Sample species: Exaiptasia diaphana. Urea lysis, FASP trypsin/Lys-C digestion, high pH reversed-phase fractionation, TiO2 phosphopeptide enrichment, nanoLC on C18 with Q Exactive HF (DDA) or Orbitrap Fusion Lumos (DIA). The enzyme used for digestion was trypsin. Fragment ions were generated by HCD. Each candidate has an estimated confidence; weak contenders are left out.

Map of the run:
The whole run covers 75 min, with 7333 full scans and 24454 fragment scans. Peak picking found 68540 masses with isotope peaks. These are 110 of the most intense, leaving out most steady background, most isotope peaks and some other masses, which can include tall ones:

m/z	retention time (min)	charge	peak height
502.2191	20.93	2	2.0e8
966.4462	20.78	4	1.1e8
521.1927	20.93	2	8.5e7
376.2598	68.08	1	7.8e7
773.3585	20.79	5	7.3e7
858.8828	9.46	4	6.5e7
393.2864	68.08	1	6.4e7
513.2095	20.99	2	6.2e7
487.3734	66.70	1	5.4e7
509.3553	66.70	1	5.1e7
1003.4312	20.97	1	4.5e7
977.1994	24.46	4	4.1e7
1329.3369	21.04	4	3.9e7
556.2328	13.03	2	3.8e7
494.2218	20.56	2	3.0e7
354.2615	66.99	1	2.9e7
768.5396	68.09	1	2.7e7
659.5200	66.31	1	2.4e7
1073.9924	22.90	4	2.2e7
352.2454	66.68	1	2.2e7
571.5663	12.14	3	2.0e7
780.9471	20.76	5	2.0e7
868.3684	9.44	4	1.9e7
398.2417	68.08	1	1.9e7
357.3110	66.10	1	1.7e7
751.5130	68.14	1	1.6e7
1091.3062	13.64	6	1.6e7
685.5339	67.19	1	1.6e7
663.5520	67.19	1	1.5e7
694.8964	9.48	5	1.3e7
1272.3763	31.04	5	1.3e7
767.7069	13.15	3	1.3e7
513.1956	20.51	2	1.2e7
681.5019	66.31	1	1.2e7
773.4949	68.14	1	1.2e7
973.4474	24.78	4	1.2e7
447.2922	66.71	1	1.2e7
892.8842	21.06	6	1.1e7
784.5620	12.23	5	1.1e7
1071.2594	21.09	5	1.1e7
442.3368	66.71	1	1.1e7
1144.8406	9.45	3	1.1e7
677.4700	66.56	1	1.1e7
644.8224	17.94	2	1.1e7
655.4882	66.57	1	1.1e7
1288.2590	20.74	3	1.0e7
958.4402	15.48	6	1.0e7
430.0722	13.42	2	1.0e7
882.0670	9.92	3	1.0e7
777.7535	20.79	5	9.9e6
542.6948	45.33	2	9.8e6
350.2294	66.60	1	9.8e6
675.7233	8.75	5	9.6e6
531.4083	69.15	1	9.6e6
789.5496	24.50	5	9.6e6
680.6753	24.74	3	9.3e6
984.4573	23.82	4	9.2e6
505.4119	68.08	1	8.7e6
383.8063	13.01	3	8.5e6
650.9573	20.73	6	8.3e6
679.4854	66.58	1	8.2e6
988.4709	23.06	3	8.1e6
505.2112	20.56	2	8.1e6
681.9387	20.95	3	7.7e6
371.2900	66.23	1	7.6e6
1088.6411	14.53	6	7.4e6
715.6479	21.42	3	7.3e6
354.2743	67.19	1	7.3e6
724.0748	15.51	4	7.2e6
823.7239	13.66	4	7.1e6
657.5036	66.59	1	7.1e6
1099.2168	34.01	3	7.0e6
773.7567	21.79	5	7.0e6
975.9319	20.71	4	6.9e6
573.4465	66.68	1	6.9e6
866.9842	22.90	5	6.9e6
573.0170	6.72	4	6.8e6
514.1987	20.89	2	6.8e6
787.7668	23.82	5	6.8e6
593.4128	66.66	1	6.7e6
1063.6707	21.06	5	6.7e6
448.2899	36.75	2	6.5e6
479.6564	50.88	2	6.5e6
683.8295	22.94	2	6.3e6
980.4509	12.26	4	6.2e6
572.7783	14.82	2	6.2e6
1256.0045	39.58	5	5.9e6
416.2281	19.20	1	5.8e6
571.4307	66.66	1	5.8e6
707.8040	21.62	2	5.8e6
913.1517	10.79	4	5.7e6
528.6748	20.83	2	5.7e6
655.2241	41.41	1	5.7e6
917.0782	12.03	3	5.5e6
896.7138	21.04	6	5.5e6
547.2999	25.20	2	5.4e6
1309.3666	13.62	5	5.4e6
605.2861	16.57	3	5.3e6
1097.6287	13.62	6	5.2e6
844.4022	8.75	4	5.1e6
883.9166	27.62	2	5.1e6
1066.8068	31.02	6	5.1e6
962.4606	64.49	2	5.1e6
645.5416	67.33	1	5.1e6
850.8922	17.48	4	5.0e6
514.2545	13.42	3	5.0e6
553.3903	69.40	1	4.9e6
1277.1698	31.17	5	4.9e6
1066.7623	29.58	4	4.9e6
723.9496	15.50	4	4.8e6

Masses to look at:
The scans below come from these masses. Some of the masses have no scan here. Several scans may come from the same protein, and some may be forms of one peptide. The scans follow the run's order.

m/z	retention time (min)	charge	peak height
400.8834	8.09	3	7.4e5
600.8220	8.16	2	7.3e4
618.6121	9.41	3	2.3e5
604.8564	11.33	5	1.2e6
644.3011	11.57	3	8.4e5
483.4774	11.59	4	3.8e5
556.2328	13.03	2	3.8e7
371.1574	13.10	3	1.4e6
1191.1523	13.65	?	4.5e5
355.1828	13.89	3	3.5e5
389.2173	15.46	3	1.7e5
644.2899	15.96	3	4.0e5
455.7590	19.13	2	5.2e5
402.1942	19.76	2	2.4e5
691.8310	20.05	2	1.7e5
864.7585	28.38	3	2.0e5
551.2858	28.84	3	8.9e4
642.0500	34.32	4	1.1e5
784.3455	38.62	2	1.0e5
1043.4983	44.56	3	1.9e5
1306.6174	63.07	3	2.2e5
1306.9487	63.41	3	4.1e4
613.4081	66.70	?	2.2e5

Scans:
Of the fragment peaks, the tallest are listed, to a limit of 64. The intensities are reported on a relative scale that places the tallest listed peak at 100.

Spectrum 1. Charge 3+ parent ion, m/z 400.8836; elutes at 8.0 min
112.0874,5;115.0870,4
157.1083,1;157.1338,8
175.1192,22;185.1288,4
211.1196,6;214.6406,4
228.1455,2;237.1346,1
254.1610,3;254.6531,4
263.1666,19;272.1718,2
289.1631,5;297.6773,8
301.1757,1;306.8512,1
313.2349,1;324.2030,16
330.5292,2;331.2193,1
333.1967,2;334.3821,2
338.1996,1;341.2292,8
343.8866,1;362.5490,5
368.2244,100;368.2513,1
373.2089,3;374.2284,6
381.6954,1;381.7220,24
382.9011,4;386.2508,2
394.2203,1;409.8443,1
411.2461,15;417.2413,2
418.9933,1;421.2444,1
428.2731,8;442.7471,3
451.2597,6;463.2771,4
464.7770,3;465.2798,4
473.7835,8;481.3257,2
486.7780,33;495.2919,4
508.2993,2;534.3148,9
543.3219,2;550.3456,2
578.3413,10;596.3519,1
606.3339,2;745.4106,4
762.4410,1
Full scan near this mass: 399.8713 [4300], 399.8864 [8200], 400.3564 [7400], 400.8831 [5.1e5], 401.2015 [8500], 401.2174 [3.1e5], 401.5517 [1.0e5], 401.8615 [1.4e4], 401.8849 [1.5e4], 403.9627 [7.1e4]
Match: LARPAS(ph)PPRR
Confidence in the match: very high, 99%
Ion assignments: {"112.09": "imm. R-NH3", "157.11": "y(1)-H2O+", "157.13": "a(2)+", "175.12": "y(1)+", "185.13": "b(2)+", "214.64": "y(3)++", "228.15": "int. AR", "254.16": "int. RP", "254.65": "y(4)-NH3++", "263.17": "y(4)++", "297.68": "y(5)-H3PO4++", "313.23": "a(3)+", "324.20": "b(3)-NH3+", "331.22": "y(2)+", "333.20": "y(6)-H3PO4++", "338.20": "b(7)-H3PO4++", "341.23": "b(3)+", "368.22": "parent-H3PO4+++", "381.72": "y(7)-H3PO4++", "411.25": "y(3)-NH3+", "428.27": "y(3)+", "464.78": "b(9)-H3PO4++", "495.29": "y(9)-H3PO4++", "508.30": "y(4)-NH3+", "578.34": "b(6)-H3PO4+", "762.44": "y(7)-H3PO4+"}

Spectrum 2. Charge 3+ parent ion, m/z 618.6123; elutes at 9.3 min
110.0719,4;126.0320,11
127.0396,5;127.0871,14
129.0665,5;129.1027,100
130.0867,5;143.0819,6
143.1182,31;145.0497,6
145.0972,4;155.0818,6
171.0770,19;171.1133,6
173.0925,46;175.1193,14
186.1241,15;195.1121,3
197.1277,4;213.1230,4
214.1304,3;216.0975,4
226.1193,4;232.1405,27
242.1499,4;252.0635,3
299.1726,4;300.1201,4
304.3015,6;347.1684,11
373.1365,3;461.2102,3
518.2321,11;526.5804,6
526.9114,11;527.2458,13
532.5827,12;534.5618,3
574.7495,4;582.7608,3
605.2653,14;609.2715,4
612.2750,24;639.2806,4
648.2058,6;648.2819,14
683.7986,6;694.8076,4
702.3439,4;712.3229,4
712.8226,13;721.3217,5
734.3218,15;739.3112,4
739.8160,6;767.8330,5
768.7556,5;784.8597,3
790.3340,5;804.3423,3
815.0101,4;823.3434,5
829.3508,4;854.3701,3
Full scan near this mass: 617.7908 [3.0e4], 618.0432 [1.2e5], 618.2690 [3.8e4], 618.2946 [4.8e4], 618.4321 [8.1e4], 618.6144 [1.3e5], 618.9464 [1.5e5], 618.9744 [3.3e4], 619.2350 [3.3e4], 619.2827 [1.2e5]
Match: KNEN(deam)TTENKSNNDSEK picked at isotope +1
Confidence in the match: low, 45%
Other contenders: KN(deam)ENTTENKSNNDSEK picked at isotope +1 (very low, 10%)
Ion assignments (first sequence): {"129.10": "y(1)-H2O+", "130.09": "y(1)-NH3+", "173.09": "y(3)-H2O++", "226.12": "b(2)-NH3+", "461.21": "y(8)++", "518.23": "y(9)++", "582.76": "y(10)++", "612.28": "parent-H2O+++", "683.80": "y(12)++"}

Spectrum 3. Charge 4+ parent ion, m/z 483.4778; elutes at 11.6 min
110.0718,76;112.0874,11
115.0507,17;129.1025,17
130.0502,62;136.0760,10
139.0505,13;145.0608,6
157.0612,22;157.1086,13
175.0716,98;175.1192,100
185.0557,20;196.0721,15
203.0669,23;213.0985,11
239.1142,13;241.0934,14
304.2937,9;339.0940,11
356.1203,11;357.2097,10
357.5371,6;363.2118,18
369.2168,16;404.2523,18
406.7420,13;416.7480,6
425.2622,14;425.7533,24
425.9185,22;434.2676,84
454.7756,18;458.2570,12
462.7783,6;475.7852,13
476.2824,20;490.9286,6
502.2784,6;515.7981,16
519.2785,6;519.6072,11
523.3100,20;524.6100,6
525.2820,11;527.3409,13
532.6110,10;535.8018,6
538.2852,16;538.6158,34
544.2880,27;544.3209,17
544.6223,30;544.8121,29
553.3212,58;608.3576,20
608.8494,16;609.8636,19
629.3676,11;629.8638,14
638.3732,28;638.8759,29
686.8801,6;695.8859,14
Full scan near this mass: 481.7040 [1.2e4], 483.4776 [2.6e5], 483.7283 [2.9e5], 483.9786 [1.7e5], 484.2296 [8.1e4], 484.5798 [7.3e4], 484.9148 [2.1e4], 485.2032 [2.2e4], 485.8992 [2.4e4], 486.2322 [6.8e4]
Match: DSGS(ph)NDGLHTPSRPVRR
Confidence in the match: moderate, 70%
Other contenders: DS(ph)GSNDGLHTPSRPVRR (very low, 20%); DSGSNDGLHT(ph)PSRPVRR (very low, 5%)
Ion assignments (first sequence): {"110.07": "imm. H", "112.09": "imm. R-NH3", "145.06": "int. SG", "157.11": "y(1)-H2O+", "175.07": "a(2)+", "175.12": "y(1)+", "185.06": "b(2)-H2O+", "203.07": "b(2)+", "239.11": "int. HT", "369.22": "y(9)+++", "425.26": "y(7)-H2O++", "425.75": "y(7)-NH3++", "425.92": "y(11)+++", "434.27": "y(7)++", "475.79": "y(8)-H2O++", "476.28": "y(8)-NH3++", "502.28": "y(13)+++", "527.34": "y(4)+", "544.32": "y(9)-H2O++", "544.81": "y(9)-NH3++", "553.32": "y(9)++", "609.86": "y(10)++", "629.37": "y(11)-H2O++", "629.86": "y(11)-NH3++", "638.37": "y(11)++", "638.88": "y(11)++ M+1", "686.88": "y(12)-H2O++", "695.89": "y(12)++"}

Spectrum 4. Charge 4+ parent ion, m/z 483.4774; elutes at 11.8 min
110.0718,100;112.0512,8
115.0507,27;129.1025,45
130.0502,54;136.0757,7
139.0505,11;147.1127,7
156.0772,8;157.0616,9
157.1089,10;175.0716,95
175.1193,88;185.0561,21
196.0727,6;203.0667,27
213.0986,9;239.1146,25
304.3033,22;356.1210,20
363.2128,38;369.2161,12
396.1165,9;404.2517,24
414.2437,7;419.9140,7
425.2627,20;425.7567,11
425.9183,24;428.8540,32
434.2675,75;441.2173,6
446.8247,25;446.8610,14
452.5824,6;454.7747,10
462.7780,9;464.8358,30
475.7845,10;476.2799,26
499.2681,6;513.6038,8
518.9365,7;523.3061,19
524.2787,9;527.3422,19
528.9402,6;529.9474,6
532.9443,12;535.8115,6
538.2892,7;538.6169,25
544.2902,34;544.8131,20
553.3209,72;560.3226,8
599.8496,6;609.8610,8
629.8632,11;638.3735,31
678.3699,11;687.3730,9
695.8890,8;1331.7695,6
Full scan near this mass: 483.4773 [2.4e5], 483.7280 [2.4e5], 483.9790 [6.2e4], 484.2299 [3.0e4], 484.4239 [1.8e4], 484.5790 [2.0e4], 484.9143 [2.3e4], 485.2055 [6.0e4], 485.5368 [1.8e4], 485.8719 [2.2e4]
Match: DSGS(ph)NDGLHTPSRPVRR
Confidence in the match: high, 85%
Other contenders: DS(ph)GSNDGLHTPSRPVRR (very low, 10%)
Ion assignments (first sequence): {"110.07": "imm. H", "157.11": "y(1)-H2O+", "175.07": "a(2)+", "175.12": "y(1)+", "185.06": "b(2)-H2O+", "203.07": "b(2)+", "239.11": "int. HT", "369.22": "y(9)+++", "425.26": "y(7)-H2O++", "425.76": "y(7)-NH3++", "425.92": "y(11)+++", "434.27": "y(7)++", "475.78": "y(8)-H2O++", "476.28": "y(8)-NH3++", "527.34": "y(4)+", "544.81": "y(9)-NH3++", "553.32": "y(9)++", "609.86": "y(10)++", "629.86": "y(11)-NH3++", "638.37": "y(11)++", "687.37": "y(12)-NH3++", "695.89": "y(12)++"}

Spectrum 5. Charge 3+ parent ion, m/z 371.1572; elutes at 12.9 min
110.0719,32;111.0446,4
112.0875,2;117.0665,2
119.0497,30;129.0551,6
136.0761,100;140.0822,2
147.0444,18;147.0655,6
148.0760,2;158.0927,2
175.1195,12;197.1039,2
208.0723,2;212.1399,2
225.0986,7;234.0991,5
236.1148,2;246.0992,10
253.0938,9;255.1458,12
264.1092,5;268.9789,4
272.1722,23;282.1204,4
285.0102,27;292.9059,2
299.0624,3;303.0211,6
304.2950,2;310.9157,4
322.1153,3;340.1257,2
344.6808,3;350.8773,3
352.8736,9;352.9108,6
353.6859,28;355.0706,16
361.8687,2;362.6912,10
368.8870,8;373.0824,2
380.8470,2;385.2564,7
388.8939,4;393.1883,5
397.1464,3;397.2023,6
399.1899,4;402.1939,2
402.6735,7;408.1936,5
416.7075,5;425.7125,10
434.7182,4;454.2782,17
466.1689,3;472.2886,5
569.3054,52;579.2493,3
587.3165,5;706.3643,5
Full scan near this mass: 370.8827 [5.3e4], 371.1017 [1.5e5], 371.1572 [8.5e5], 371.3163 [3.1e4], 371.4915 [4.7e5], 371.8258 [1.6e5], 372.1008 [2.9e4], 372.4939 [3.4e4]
Match: YGSHDS(ph)LPR
Confidence in the match: high, 95%
Other contenders: YGS(ph)HDSLPR (very low, 5%)
Ion assignments (first sequence): {"110.07": "imm. H", "112.09": "imm. R-NH3", "136.08": "imm. Y", "158.09": "y(1)-NH3+", "175.12": "y(1)+", "197.10": "int. SH-CO", "225.10": "int. SH", "253.09": "int. HD", "255.15": "y(2)-NH3+", "264.11": "int. GSH-H2O", "272.17": "y(2)+", "282.12": "int. GSH", "322.12": "int. SHD-H2O", "340.13": "int. SHD", "353.69": "y(6)-H3PO4++", "385.26": "y(3)+", "397.15": "int. GSHD", "397.20": "y(7)-H3PO4++", "402.67": "y(6)++", "425.71": "y(8)-H3PO4++", "454.28": "y(4)-H3PO4+", "569.31": "y(5)-H3PO4+", "706.36": "y(6)-H3PO4+"}

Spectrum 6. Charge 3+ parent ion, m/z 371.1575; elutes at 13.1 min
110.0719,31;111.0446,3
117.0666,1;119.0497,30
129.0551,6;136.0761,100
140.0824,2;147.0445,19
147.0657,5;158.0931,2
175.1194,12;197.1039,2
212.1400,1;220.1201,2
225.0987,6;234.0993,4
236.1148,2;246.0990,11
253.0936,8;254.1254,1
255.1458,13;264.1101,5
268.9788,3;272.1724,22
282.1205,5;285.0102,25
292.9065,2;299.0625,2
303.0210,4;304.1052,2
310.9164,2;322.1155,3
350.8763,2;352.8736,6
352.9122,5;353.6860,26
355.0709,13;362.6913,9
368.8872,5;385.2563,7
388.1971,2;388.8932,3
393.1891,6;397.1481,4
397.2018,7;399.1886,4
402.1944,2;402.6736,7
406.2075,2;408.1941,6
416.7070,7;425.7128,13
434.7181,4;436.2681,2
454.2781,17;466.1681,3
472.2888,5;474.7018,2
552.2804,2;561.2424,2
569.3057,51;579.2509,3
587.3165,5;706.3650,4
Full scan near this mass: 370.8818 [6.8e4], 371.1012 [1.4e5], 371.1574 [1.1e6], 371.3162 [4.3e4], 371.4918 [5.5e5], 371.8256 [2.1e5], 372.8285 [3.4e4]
The same precursor as scan 5 and at about the same time. Shared peaks include scan 5's y(1)+, y(2)+, y(3)+ and y(6)++.
Match: YGSHDS(ph)LPR
Confidence in the match: moderate, 80%
Other contenders: YGS(ph)HDSLPR (very low, 20%)
Ion assignments (first sequence): {"110.07": "imm. H", "136.08": "imm. Y", "158.09": "y(1)-NH3+", "175.12": "y(1)+", "197.10": "int. SH-CO", "225.10": "int. SH", "253.09": "int. HD", "255.15": "y(2)-NH3+", "264.11": "int. GSH-H2O", "272.17": "y(2)+", "282.12": "int. GSH", "353.69": "y(6)-H3PO4++", "385.26": "y(3)+", "397.15": "int. GSHD", "397.20": "y(7)-H3PO4++", "402.67": "y(6)++", "425.71": "y(8)-H3PO4++", "454.28": "y(4)-H3PO4+", "474.70": "y(8)++", "569.31": "y(5)-H3PO4+", "706.37": "y(6)-H3PO4+"}

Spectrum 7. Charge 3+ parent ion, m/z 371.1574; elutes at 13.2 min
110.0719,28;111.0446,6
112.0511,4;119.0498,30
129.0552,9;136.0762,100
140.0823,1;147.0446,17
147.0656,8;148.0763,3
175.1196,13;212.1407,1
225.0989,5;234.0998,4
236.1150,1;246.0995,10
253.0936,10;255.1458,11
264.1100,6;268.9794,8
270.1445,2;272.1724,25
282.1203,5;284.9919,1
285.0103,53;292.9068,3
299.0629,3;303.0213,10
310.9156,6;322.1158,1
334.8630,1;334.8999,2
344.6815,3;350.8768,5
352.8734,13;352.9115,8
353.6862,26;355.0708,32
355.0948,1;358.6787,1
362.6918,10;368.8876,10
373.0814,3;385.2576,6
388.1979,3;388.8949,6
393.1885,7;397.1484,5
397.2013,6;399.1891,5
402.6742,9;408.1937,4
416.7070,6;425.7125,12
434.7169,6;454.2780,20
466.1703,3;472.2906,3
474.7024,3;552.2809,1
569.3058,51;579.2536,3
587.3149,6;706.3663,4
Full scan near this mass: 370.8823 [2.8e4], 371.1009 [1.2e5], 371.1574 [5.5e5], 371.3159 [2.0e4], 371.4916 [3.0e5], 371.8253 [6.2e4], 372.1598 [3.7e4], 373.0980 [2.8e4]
The same precursor as scan 5 and at about the same time. Shared peaks include scan 5's y(1)+, y(2)+, y(3)+ and y(6)++.
Match: YGSHDS(ph)LPR
Confidence in the match: high, 95%
Ion assignments: {"110.07": "imm. H", "136.08": "imm. Y", "175.12": "y(1)+", "225.10": "int. SH", "253.09": "int. HD", "255.15": "y(2)-NH3+", "264.11": "int. GSH-H2O", "272.17": "y(2)+", "282.12": "int. GSH", "353.69": "y(6)-H3PO4++", "385.26": "y(3)+", "397.15": "int. GSHD", "397.20": "y(7)-H3PO4++", "402.67": "y(6)++", "425.71": "y(8)-H3PO4++", "454.28": "y(4)-H3PO4+", "474.70": "y(8)++", "569.31": "y(5)-H3PO4+", "706.37": "y(6)-H3PO4+"}

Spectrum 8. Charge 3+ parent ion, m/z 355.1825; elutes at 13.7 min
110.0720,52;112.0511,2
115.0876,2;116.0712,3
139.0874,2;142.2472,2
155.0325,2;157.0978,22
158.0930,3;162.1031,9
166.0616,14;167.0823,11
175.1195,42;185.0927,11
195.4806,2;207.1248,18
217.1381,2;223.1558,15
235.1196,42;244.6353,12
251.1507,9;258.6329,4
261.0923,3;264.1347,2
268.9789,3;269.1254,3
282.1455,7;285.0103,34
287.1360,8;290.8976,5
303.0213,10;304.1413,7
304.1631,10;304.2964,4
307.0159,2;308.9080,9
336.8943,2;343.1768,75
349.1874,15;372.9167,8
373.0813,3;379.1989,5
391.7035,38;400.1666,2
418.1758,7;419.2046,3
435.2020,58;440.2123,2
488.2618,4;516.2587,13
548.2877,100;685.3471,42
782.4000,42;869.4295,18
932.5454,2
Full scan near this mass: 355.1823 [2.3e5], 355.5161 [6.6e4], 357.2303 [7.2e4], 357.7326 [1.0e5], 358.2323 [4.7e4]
Match: PPSPHIMER
Confidence in the match: very high, 99%
Ion assignments: {"110.07": "imm. H", "157.10": "int. PS-CO", "158.09": "y(1)-NH3+", "167.08": "int. PS-H2O", "175.12": "y(1)+", "185.09": "int. PS", "207.12": "int. PH-CO", "223.16": "int. HI-CO", "235.12": "int. PH", "251.15": "int. HI", "258.63": "b(5)++", "261.09": "int. ME", "264.13": "b(3)-H2O+", "282.15": "b(3)+", "287.14": "y(2)-NH3+", "304.16": "y(2)+", "343.18": "y(5)++", "379.20": "b(4)+", "391.70": "y(6)++", "418.18": "y(3)-NH3+", "419.20": "int. PSPH", "435.20": "y(3)+", "488.26": "a(5)+", "516.26": "b(5)+", "548.29": "y(4)+", "685.35": "y(5)+", "782.40": "y(6)+", "869.43": "y(7)+"}

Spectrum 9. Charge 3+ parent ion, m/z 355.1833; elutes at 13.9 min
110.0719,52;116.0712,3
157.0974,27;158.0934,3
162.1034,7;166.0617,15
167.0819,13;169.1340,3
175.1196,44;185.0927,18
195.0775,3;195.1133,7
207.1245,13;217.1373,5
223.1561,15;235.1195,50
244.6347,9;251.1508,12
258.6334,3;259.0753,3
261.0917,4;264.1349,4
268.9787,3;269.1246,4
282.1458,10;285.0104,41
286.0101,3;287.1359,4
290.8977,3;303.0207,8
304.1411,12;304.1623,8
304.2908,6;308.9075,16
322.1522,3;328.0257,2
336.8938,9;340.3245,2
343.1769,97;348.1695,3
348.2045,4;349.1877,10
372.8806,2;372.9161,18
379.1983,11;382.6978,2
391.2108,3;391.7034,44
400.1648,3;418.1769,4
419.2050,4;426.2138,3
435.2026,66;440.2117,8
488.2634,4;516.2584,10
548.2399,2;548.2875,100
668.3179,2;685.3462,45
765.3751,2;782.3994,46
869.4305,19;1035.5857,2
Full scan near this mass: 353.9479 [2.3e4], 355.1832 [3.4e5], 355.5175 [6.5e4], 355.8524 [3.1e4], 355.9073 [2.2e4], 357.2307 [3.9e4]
Same precursor as scan 8 and at about the same time. Shared peaks include that scan's y(2)+, y(3)+, y(4)+, y(5)+, y(5)++, y(6)+, y(6)++ and y(7)+.
Match: PPSPHIMER
Confidence in the match: very high, 99%
Ion assignments: {"110.07": "imm. H", "157.10": "int. PS-CO", "158.09": "y(1)-NH3+", "167.08": "int. PS-H2O", "175.12": "y(1)+", "185.09": "int. PS", "195.11": "b(2)+", "207.12": "int. PH-CO", "223.16": "int. HI-CO", "235.12": "int. PH", "251.15": "int. HI", "258.63": "b(5)++", "261.09": "int. ME", "264.13": "b(3)-H2O+", "282.15": "b(3)+", "287.14": "y(2)-NH3+", "304.14": "int. SPH-H2O", "304.16": "y(2)+", "322.15": "int. SPH", "343.18": "y(5)++", "348.20": "int. PHI", "379.20": "b(4)+", "382.70": "y(6)-H2O++", "391.70": "y(6)++", "418.18": "y(3)-NH3+", "419.21": "int. PSPH", "426.21": "y(7)-H2O++", "435.20": "y(3)+", "488.26": "a(5)+", "516.26": "b(5)+", "548.29": "y(4)+", "668.32": "y(5)-NH3+", "685.35": "y(5)+", "765.38": "y(6)-NH3+", "782.40": "y(6)+", "869.43": "y(7)+"}

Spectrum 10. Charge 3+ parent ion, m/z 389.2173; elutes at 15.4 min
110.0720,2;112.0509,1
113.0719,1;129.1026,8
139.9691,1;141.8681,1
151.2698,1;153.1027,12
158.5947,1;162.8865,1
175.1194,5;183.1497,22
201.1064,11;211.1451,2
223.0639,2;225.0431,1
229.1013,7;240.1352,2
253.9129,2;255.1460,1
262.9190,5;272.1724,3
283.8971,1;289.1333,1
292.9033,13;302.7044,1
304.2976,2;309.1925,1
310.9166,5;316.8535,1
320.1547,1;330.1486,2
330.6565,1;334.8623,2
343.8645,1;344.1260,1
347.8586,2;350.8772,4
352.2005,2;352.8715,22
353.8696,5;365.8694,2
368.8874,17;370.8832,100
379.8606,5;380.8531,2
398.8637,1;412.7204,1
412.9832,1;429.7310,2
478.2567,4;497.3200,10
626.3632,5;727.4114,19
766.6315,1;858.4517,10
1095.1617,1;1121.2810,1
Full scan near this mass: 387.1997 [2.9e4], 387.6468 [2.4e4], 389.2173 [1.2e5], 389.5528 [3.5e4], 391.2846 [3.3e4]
Match: PIPMTEKPPR
Confidence in the match: very high, 99%
Ion assignments: {"175.12": "y(1)+", "183.15": "a(2)+", "211.15": "b(2)+", "255.15": "y(2)-NH3+", "272.17": "y(2)+", "330.15": "int. PMT", "352.20": "y(3)-NH3+", "429.73": "y(7)++", "478.26": "y(8)++", "497.32": "y(4)+", "626.36": "y(5)+", "727.41": "y(6)+", "858.45": "y(7)+"}

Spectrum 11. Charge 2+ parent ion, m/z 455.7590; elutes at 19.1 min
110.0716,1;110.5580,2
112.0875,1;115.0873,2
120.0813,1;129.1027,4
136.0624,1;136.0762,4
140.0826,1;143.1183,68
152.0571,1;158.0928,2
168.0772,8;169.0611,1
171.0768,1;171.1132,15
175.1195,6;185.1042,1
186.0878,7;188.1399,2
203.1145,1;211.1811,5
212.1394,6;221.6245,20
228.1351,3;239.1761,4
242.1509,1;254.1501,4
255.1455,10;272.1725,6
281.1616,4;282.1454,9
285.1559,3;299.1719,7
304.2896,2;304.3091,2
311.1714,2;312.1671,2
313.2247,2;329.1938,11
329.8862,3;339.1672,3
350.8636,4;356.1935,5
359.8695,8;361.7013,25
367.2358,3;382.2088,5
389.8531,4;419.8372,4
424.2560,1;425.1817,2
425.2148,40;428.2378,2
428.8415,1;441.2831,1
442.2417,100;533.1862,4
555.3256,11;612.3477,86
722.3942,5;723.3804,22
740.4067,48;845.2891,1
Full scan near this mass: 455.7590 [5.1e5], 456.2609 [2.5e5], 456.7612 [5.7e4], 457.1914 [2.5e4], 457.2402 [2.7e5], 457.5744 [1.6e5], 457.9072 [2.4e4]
Match: GLQGLP(ox)GPR
Confidence in the match: high, 90%
Ion assignments: {"112.09": "imm. R-NH3", "143.12": "a(2)+", "158.09": "y(1)-NH3+", "171.08": "int. P(ox)G", "171.11": "b(2)+", "175.12": "y(1)+", "186.09": "int. QG", "221.62": "y(4)++", "242.15": "int. LQ", "255.15": "y(2)-NH3+", "272.17": "y(2)+", "281.16": "b(3)-H2O+", "282.15": "b(3)-NH3+", "299.17": "b(3)+", "312.17": "y(3)-NH3+", "329.19": "y(3)+", "339.17": "b(4)-NH3+", "356.19": "b(4)+", "425.21": "y(4)-NH3+", "442.24": "y(4)+", "555.33": "y(5)+", "612.35": "y(6)+", "723.38": "y(7)-NH3+", "740.41": "y(7)+"}

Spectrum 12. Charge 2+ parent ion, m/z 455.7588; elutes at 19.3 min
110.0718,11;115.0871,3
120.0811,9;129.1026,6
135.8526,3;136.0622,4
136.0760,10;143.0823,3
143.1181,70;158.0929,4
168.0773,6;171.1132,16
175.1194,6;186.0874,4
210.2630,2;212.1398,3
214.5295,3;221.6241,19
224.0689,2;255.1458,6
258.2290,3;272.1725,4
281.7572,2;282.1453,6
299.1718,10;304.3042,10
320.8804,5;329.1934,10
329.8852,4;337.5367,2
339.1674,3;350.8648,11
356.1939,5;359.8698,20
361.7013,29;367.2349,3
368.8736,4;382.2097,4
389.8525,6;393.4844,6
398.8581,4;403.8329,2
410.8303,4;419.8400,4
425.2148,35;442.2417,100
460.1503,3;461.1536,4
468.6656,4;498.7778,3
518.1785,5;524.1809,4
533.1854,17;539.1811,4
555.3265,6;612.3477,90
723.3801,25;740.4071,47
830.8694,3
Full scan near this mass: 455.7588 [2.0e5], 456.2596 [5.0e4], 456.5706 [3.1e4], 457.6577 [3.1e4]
Same precursor as scan 11 and at about the same time. The peaks in common include scan 11's y(1)+, y(2)+, y(3)+, y(4)+, y(4)++, y(5)+, y(6)+ and y(7)+.
Match: GLQGLP(ox)GPR
Confidence in the match: high, 90%
Ion assignments: {"143.12": "a(2)+", "158.09": "y(1)-NH3+", "171.11": "b(2)+", "175.12": "y(1)+", "186.09": "int. QG", "221.62": "y(4)++", "255.15": "y(2)-NH3+", "272.17": "y(2)+", "282.15": "b(3)-NH3+", "299.17": "b(3)+", "329.19": "y(3)+", "339.17": "b(4)-NH3+", "356.19": "b(4)+", "425.21": "y(4)-NH3+", "442.24": "y(4)+", "555.33": "y(5)+", "612.35": "y(6)+", "723.38": "y(7)-NH3+", "740.41": "y(7)+"}

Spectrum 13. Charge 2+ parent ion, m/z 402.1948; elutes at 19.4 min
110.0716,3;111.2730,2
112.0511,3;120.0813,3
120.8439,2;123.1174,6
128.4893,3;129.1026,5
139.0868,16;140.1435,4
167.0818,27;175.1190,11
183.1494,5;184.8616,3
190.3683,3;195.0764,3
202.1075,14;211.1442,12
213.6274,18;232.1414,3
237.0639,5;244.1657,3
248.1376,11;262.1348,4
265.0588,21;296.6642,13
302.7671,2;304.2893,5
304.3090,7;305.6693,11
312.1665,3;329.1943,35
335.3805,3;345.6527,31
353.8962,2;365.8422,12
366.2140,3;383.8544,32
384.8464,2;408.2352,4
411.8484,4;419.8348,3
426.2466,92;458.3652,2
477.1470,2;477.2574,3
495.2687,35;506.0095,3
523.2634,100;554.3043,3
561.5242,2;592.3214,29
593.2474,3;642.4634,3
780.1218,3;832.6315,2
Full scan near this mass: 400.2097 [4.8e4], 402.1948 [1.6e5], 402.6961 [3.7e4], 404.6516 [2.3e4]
Match: LPS(ph)PPGR
Confidence in the match: low, 50%
Other contenders: IPS(ph)PPGR (low, 50%)
Ion assignments (first sequence): {"175.12": "y(1)+", "183.15": "a(2)+", "211.14": "b(2)+", "213.63": "y(4)++", "232.14": "y(2)+", "237.06": "int. PS(ph)-CO", "248.14": "y(5)-H3PO4++", "265.06": "int. PS(ph)", "296.66": "y(6)-H3PO4++", "312.17": "y(3)-NH3+", "329.19": "y(3)+", "345.65": "y(6)++", "408.24": "y(4)-H2O+", "426.25": "y(4)+", "495.27": "y(5)-H3PO4+", "592.32": "y(6)-H3PO4+", "593.25": "y(5)+"}

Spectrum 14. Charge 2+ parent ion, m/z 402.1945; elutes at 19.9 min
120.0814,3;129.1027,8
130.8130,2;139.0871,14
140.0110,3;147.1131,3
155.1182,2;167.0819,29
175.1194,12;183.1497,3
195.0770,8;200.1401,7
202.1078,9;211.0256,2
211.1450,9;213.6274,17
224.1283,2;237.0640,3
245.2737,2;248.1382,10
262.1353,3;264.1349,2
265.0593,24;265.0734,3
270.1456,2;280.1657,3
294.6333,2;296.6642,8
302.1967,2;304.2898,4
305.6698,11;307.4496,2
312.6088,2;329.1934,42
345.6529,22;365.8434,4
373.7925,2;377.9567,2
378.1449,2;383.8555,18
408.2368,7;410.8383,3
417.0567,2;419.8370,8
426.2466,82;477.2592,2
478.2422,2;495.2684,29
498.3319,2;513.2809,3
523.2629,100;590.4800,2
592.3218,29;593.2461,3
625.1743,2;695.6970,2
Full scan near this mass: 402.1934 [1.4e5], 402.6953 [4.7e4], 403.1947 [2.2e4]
Match: LPS(ph)PPGR
Confidence in the match: low, 50%
Other contenders: IPS(ph)PPGR (low, 50%)
Ion assignments (first sequence): {"175.12": "y(1)+", "183.15": "a(2)+", "211.15": "b(2)+", "213.63": "y(4)++", "237.06": "int. PS(ph)-CO", "248.14": "y(5)-H3PO4++", "265.06": "int. PS(ph)", "280.17": "b(3)-H3PO4+", "296.66": "y(6)-H3PO4++", "329.19": "y(3)+", "345.65": "y(6)++", "378.14": "b(3)+", "408.24": "y(4)-H2O+", "426.25": "y(4)+", "495.27": "y(5)-H3PO4+", "592.32": "y(6)-H3PO4+", "593.25": "y(5)+"}

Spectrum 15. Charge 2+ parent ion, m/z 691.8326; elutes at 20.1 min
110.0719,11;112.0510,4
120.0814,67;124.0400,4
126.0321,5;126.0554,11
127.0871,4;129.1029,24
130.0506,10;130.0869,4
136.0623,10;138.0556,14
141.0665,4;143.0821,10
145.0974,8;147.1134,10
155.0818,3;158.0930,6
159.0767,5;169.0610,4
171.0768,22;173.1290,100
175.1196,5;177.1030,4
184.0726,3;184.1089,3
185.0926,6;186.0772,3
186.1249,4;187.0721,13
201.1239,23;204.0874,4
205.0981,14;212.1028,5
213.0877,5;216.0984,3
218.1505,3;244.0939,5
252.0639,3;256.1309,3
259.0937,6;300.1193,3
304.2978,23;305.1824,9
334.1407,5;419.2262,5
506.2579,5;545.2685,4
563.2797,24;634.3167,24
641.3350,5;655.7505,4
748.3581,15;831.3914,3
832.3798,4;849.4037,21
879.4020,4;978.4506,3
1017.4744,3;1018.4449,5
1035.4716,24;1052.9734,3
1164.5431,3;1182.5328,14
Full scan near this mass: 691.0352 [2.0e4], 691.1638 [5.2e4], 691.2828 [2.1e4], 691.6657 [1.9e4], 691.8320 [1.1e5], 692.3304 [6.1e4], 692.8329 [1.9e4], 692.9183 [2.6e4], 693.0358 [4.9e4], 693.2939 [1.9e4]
Match: SIFGETNAGSNSAK
Confidence in the match: very high, 99%
Ion assignments: {"120.08": "imm. F", "129.10": "y(1)-H2O+", "130.09": "y(1)-NH3+", "141.07": "int. SA-H2O", "147.11": "y(1)+", "159.08": "int. SA", "169.06": "int. GE-H2O", "173.13": "a(2)+", "177.10": "int. FG-CO", "187.07": "int. GE", "201.12": "b(2)+", "205.10": "int. FG", "216.10": "int. TN", "218.15": "y(2)+", "305.18": "y(3)+", "334.14": "int. FGE", "419.23": "y(4)+", "506.26": "y(5)+", "545.27": "y(6)-H2O+", "563.28": "y(6)+", "634.32": "y(7)+", "748.36": "y(8)+", "831.39": "y(9)-H2O+", "832.38": "y(9)-NH3+", "849.40": "y(9)+", "978.45": "y(10)+", "1018.44": "y(11)-NH3+", "1035.47": "y(11)+", "1182.53": "y(12)+"}

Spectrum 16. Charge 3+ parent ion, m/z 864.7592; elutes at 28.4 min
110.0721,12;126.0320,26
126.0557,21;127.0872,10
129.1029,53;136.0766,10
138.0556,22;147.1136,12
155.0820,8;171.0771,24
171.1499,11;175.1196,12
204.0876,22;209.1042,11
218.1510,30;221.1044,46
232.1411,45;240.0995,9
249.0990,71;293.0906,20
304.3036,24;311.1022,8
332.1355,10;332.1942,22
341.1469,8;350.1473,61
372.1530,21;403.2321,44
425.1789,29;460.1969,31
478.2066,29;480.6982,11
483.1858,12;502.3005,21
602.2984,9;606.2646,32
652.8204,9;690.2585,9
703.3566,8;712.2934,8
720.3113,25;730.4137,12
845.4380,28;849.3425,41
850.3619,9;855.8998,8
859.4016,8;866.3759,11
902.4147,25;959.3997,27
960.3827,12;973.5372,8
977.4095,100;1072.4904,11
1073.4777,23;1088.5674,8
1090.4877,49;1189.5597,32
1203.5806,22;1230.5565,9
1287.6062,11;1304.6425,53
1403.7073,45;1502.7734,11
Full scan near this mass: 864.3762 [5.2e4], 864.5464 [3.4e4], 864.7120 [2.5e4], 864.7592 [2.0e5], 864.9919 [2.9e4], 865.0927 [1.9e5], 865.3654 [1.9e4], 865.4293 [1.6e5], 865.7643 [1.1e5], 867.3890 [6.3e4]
Match: (pyro)-QHTQQNEQLVVTDDKDDIVANAK
Confidence in the match: very high, 99%
Ion assignments: {"110.07": "imm. H", "129.10": "y(1)-H2O+", "147.11": "y(1)+", "218.15": "y(2)+", "221.10": "a(2)+", "249.10": "b(2)+", "332.14": "b(3)-H2O+", "332.19": "y(3)+", "350.15": "b(3)+", "372.15": "int. QNE", "403.23": "y(4)+", "425.18": "b(7)++", "460.20": "b(4)-H2O+", "478.21": "b(4)+", "480.70": "b(8)-NH3++", "502.30": "y(5)+", "602.30": "y(11)++", "606.26": "b(5)+", "652.82": "y(12)++", "720.31": "b(6)+", "730.41": "y(7)+", "845.44": "y(8)+", "959.40": "b(8)-H2O+", "960.38": "b(8)-NH3+", "973.54": "y(9)+", "977.41": "b(8)+", "1072.49": "b(9)-H2O+", "1073.48": "b(9)-NH3+", "1088.57": "y(10)+", "1090.49": "b(9)+", "1189.56": "b(10)+", "1203.58": "y(11)+", "1287.61": "y(12)-NH3+", "1304.64": "y(12)+", "1403.71": "y(13)+", "1502.77": "y(14)+"}

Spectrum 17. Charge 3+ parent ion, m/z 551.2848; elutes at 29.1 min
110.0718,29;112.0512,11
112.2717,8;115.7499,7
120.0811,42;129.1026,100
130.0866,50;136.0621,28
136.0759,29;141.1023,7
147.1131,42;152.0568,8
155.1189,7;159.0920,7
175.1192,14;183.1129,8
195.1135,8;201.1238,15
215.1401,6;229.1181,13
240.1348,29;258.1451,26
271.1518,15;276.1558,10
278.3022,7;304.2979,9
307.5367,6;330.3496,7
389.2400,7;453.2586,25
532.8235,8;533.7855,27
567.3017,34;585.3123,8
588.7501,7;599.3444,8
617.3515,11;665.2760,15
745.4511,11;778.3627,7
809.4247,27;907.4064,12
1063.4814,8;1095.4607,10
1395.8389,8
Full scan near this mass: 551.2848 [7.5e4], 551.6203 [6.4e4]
Match: RNS(ph)LNLEKEVLEK
Confidence in the match: very high, 99%
Ion assignments: {"129.10": "y(1)-H2O+", "130.09": "y(1)-NH3+", "147.11": "y(1)+", "201.12": "int. EV-CO", "229.12": "int. EV", "258.15": "y(2)-H2O+", "271.15": "b(2)+", "276.16": "y(2)+", "389.24": "y(3)+", "453.26": "b(4)-H3PO4+", "533.79": "b(9)-H3PO4++", "567.30": "b(5)-H3PO4+", "599.34": "y(5)-H2O+", "617.35": "y(5)+", "665.28": "b(5)+", "745.45": "y(6)+", "778.36": "b(6)+", "809.42": "b(7)-H3PO4+", "907.41": "b(7)+"}

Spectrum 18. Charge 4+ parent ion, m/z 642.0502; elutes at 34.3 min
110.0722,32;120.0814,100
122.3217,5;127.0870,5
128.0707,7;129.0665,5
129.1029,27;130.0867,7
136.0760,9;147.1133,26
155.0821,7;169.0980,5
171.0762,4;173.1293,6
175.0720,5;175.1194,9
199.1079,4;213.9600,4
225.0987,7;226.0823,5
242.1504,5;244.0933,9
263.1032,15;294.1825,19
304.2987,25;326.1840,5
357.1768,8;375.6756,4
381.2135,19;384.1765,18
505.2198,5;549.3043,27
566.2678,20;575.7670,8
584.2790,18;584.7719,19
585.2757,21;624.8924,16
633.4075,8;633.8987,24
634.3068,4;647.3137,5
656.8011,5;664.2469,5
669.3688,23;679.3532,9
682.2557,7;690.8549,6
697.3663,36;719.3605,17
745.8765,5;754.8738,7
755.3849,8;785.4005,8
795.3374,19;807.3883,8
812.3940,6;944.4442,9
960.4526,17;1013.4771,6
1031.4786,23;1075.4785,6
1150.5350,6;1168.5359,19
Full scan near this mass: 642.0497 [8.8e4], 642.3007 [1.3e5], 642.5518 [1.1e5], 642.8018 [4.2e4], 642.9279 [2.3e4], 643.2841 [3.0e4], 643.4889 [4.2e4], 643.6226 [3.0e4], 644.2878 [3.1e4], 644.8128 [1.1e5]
Match: SSS(ph)RPSLFDAGLVHSHEEPASFK
Confidence in the match: moderate, 75%
Other contenders: SS(ph)SRPSLFDAGLVHSHEEPASFK (very low, 15%); SSSRPS(ph)LFDAGLVHSHEEPASFK (very low, 5%)
Ion assignments (first sequence): {"110.07": "imm. H", "120.08": "imm. F", "129.07": "int. AG", "129.10": "y(1)-H2O+", "130.09": "y(1)-NH3+", "147.11": "y(1)+", "169.10": "int. PA", "175.07": "b(2)+", "225.10": "int. HS", "242.15": "int. AGL", "244.09": "b(3)-H3PO4+", "263.10": "int. FD", "294.18": "y(2)+", "357.18": "int. DAGL", "381.21": "y(3)+", "549.30": "y(5)+", "575.77": "y(10)-H2O++", "584.28": "b(6)-H3PO4+", "584.77": "y(10)++", "585.28": "y(10)++ M+1", "634.31": "y(11)++", "664.25": "b(6)-H2O+", "682.26": "b(6)+", "690.85": "y(12)++", "697.37": "b(7)-H3PO4+", "719.36": "y(13)++", "745.88": "y(14)-H2O++", "754.87": "y(14)++", "795.34": "b(7)+", "807.39": "y(7)+", "812.39": "y(15)++", "944.44": "y(8)+", "1013.48": "y(9)-H2O+", "1031.48": "y(9)+", "1150.54": "y(10)-H2O+", "1168.54": "y(10)+"}

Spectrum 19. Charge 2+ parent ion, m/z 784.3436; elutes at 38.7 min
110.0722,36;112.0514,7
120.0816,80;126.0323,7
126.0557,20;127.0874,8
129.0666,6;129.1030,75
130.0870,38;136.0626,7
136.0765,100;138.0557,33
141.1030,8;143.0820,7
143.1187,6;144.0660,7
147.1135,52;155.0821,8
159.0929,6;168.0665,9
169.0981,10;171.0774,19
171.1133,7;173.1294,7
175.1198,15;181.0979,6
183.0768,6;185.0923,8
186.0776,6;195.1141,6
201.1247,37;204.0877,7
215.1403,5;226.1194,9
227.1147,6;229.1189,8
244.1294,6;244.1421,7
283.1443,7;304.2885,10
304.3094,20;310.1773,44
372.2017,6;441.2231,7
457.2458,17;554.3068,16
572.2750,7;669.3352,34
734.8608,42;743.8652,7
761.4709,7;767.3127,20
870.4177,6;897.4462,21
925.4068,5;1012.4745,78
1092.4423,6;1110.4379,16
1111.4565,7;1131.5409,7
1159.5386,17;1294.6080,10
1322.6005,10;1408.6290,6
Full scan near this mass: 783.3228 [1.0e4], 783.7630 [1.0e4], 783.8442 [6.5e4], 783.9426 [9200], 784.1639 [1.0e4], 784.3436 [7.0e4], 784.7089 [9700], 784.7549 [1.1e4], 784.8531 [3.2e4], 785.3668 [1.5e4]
Match: SRQS(ph)IDLDDFYK picked at isotope +1
Confidence in the match: very high, 99%
Ion assignments: {"120.08": "imm. F", "129.10": "y(1)-H2O+", "130.09": "y(1)-NH3+", "136.08": "imm. Y", "147.11": "y(1)+", "201.12": "int. ID-CO", "227.11": "b(2)-NH3+", "229.12": "int. ID", "244.14": "b(2)+", "310.18": "y(2)+", "372.20": "b(3)+", "441.22": "b(4)-H3PO4+", "457.25": "y(3)+", "554.31": "b(5)-H3PO4+", "572.28": "y(4)+", "669.34": "b(6)-H3PO4+", "734.86": "parent-H3PO4++", "767.31": "b(6)+", "897.45": "b(8)-H3PO4+", "1012.47": "b(9)-H3PO4+", "1092.44": "b(9)-H2O+", "1159.54": "b(10)-H3PO4+", "1322.60": "b(11)-H3PO4+"}

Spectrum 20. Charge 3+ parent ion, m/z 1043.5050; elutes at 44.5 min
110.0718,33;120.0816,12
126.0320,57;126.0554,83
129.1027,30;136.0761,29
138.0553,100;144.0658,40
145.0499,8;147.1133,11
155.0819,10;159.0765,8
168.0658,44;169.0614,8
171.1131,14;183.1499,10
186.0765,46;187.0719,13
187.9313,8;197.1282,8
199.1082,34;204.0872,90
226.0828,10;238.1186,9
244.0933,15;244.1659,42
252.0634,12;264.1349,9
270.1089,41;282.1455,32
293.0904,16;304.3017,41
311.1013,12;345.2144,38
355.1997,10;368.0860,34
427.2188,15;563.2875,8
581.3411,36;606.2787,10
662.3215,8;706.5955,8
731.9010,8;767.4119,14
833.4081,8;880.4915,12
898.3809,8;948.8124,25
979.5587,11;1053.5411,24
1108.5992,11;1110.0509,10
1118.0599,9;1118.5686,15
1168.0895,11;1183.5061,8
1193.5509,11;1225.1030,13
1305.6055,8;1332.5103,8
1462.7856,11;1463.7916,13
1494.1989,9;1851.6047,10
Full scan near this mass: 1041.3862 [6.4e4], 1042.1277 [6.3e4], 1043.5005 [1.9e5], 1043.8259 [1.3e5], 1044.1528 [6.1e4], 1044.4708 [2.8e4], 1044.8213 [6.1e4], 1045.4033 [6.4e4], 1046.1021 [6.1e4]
Match: DAT(ph)PTIDVEGLENETPEKEVIADHVTPK picked at isotope +1
Confidence in the match: very high, 98%
Ion assignments: {"110.07": "imm. H", "129.10": "y(1)-H2O+", "147.11": "y(1)+", "159.08": "a(2)+", "169.06": "b(2)-H2O+", "187.07": "b(2)+", "244.17": "y(2)+", "270.11": "b(3)-H3PO4+", "345.21": "y(3)+", "355.20": "int. PEK", "368.09": "b(3)+", "427.22": "int. PTID", "581.34": "y(5)+", "731.90": "y(13)++", "767.41": "y(7)+", "880.49": "y(8)+", "979.56": "y(9)+", "1053.54": "y(19)++", "1108.60": "y(10)+", "1118.06": "y(20)++", "1118.57": "y(20)++ M+1", "1225.10": "y(22)++", "1462.79": "y(13)+", "1463.79": "y(13)+ M+1"}

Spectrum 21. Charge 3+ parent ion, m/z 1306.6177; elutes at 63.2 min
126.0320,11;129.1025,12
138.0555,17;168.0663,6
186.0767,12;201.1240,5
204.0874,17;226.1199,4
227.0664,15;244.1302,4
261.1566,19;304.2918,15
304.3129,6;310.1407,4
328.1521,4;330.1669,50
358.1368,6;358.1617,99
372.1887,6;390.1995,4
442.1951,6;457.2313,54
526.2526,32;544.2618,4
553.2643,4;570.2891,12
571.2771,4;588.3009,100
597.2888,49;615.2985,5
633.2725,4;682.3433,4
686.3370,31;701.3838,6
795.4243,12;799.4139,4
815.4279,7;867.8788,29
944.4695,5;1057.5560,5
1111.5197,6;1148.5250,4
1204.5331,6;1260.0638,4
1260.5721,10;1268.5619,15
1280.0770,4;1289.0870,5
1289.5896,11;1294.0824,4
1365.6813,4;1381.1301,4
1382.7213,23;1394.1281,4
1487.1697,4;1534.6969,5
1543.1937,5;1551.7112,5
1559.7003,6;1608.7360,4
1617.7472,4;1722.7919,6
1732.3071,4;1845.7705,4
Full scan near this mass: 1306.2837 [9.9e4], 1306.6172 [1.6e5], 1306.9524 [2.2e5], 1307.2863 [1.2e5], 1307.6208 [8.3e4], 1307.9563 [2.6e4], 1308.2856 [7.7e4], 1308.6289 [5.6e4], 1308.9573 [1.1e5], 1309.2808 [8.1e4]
Match: SDIVS(ph)AALANENIGPSDVTETNQQPEVLENIPTENK picked at isotope +1
Confidence in the match: very low, 30%
Other contenders: S(ph)DIVSAALANENIGPSDVTETNQQPEVLENIPTENK picked at isotope +1 (very low, 10%); S(ph)DIVSAALANENIGPSDVTETN(deam)QQPEVLENIPTENK (very low, 5%)
Ion assignments (first sequence): {"129.10": "y(1)-H2O+", "244.13": "y(2)-NH3+", "261.16": "y(2)+", "310.14": "int. PTE-H2O", "328.15": "int. PTE", "330.17": "int. VTE", "358.14": "int. NEN", "372.19": "y(3)-H2O+", "390.20": "y(3)+", "442.20": "int. PTEN", "570.29": "y(5)-H2O+", "571.28": "y(5)-NH3+", "588.30": "y(5)+", "682.34": "int. PEVLEN", "701.38": "y(6)+", "815.43": "y(7)+", "944.47": "y(8)+", "1057.56": "y(9)+", "1382.72": "y(12)+"}

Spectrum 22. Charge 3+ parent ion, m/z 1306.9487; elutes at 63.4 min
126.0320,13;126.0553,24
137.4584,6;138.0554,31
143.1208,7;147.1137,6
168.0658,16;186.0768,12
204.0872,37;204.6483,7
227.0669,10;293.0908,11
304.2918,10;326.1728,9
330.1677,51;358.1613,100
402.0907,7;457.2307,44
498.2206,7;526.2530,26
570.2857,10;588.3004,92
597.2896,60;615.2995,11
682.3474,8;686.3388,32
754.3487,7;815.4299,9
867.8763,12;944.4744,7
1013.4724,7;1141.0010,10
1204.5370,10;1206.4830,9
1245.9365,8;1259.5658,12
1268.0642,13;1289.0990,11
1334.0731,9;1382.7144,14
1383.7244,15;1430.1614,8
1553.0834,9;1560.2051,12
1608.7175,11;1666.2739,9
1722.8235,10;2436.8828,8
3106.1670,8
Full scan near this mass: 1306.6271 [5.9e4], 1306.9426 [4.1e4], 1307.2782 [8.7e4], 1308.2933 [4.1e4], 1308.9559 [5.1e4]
Match: S(ph)DIVSAALANENIGPSDVTETNQQPEVLENIPTENK picked at isotope +2
Confidence in the match: very low, 15%
Other contenders: SDIVS(ph)AALANENIGPSDVTETNQQPEVLENIPTENK picked at isotope +2 (very low, 15%); S(ph)DIVSAALANENIGPSDVTETN(deam)QQPEVLENIPTENK picked at isotope +1 (very low, 10%); S(ph)DIVSAALANEN(deam)IGPSDVTETNQQPEVLENIPTENK picked at isotope +1 (very low, 5%)
Ion assignments (first sequence): {"147.11": "y(1)+", "570.29": "y(5)-H2O+", "588.30": "y(5)+", "815.43": "y(7)+", "944.47": "y(8)+", "1382.71": "y(12)+", "1383.72": "y(12)+ M+1"}

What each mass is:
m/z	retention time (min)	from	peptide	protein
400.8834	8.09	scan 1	LARPAS(ph)PPRR	CWF21 domain-containing protein (A0A913WSW5)
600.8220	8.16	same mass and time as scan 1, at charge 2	LARPAS(ph)PPRR	CWF21 domain-containing protein (A0A913WSW5)
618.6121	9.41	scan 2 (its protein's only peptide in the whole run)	KNEN(deam)TTENKSNNDSEK picked at isotope +1 (only a guess)	Uncharacterized protein (A0A913XJJ4), if the peptide is right (rests on one peptide)
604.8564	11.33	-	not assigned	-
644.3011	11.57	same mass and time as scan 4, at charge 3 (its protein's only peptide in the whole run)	DSGS(ph)NDGLHTPSRPVRR (site uncertain)	non-specific serine/threonine protein kinase (A0A913XI92) (rests on one peptide)
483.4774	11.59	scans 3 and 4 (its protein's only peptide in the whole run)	DSGS(ph)NDGLHTPSRPVRR (site uncertain)	non-specific serine/threonine protein kinase (A0A913XI92) (rests on one peptide)
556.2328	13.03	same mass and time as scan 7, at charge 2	YGSHDS(ph)LPR	G-protein coupled receptors family 1 profile domain-containing protein (A0A913X7H3)
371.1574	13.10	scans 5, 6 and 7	YGSHDS(ph)LPR	G-protein coupled receptors family 1 profile domain-containing protein (A0A913X7H3)
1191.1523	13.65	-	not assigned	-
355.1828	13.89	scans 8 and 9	PPSPHIMER	SH2 domain-containing protein (A0A913X0M4)
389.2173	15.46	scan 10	PIPMTEKPPR	G-protein coupled receptors family 1 profile domain-containing protein (A0A913X7H3)
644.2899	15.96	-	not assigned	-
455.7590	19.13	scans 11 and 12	GLQGLP(ox)GPR	Fibrillar collagen NC1 domain-containing protein (A0A913YVW9)
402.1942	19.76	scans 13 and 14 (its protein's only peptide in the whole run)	LPS(ph)PPGR (I or L uncertain)	NOT2/NOT3/NOT5 C-terminal domain-containing protein (A0A913XU33) (rests on one peptide)
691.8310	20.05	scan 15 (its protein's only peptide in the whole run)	SIFGETNAGSNSAK	ZP domain-containing protein (A0A913X4J0) (rests on one peptide)
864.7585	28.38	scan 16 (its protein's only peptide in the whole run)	(pyro)-QHTQQNEQLVVTDDKDDIVANAK	PRKC apoptosis WT1 regulator protein (A0A913XDH6) (rests on one peptide)
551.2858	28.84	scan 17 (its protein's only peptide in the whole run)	RNS(ph)LNLEKEVLEK	PH domain-containing protein (A0A913WTZ3) (rests on one peptide)
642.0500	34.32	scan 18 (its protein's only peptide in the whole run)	SSS(ph)RPSLFDAGLVHSHEEPASFK (site uncertain)	SH3 and multiple ankyrin repeat domains protein 2-like (A0A913XE25) (rests on one peptide)
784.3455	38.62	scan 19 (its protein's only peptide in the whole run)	SRQS(ph)IDLDDFYK picked at isotope +1	Uncharacterized protein (A0A913Y7Q5) (rests on one peptide)
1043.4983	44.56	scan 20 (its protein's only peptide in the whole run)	DAT(ph)PTIDVEGLENETPEKEVIADHVTPK picked at isotope +1	[histone H3]-lysine(4) N-trimethyltransferase (A0A913Y4V0) (rests on one peptide)
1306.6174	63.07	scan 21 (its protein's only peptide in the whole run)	SDIVS(ph)AALANENIGPSDVTETNQQPEVLENIPTENK picked at isotope +1 (only a guess)	C2H2-type domain-containing protein (A0A913Y0L7), if the peptide is right (rests on one peptide)
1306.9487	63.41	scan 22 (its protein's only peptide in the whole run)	S(ph)DIVSAALANENIGPSDVTETNQQPEVLENIPTENK picked at isotope +2 (only a guess)	C2H2-type domain-containing protein (A0A913Y0L7), if the peptide is right (rests on one peptide)
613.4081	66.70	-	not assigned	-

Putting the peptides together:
- Scans 5, 6, 7 and 10: 2 peptides of G-protein coupled receptors family 1 profile domain-containing protein (A0A913X7H3). These scans cover residues 402-411 and 452-460 of its 552 residues.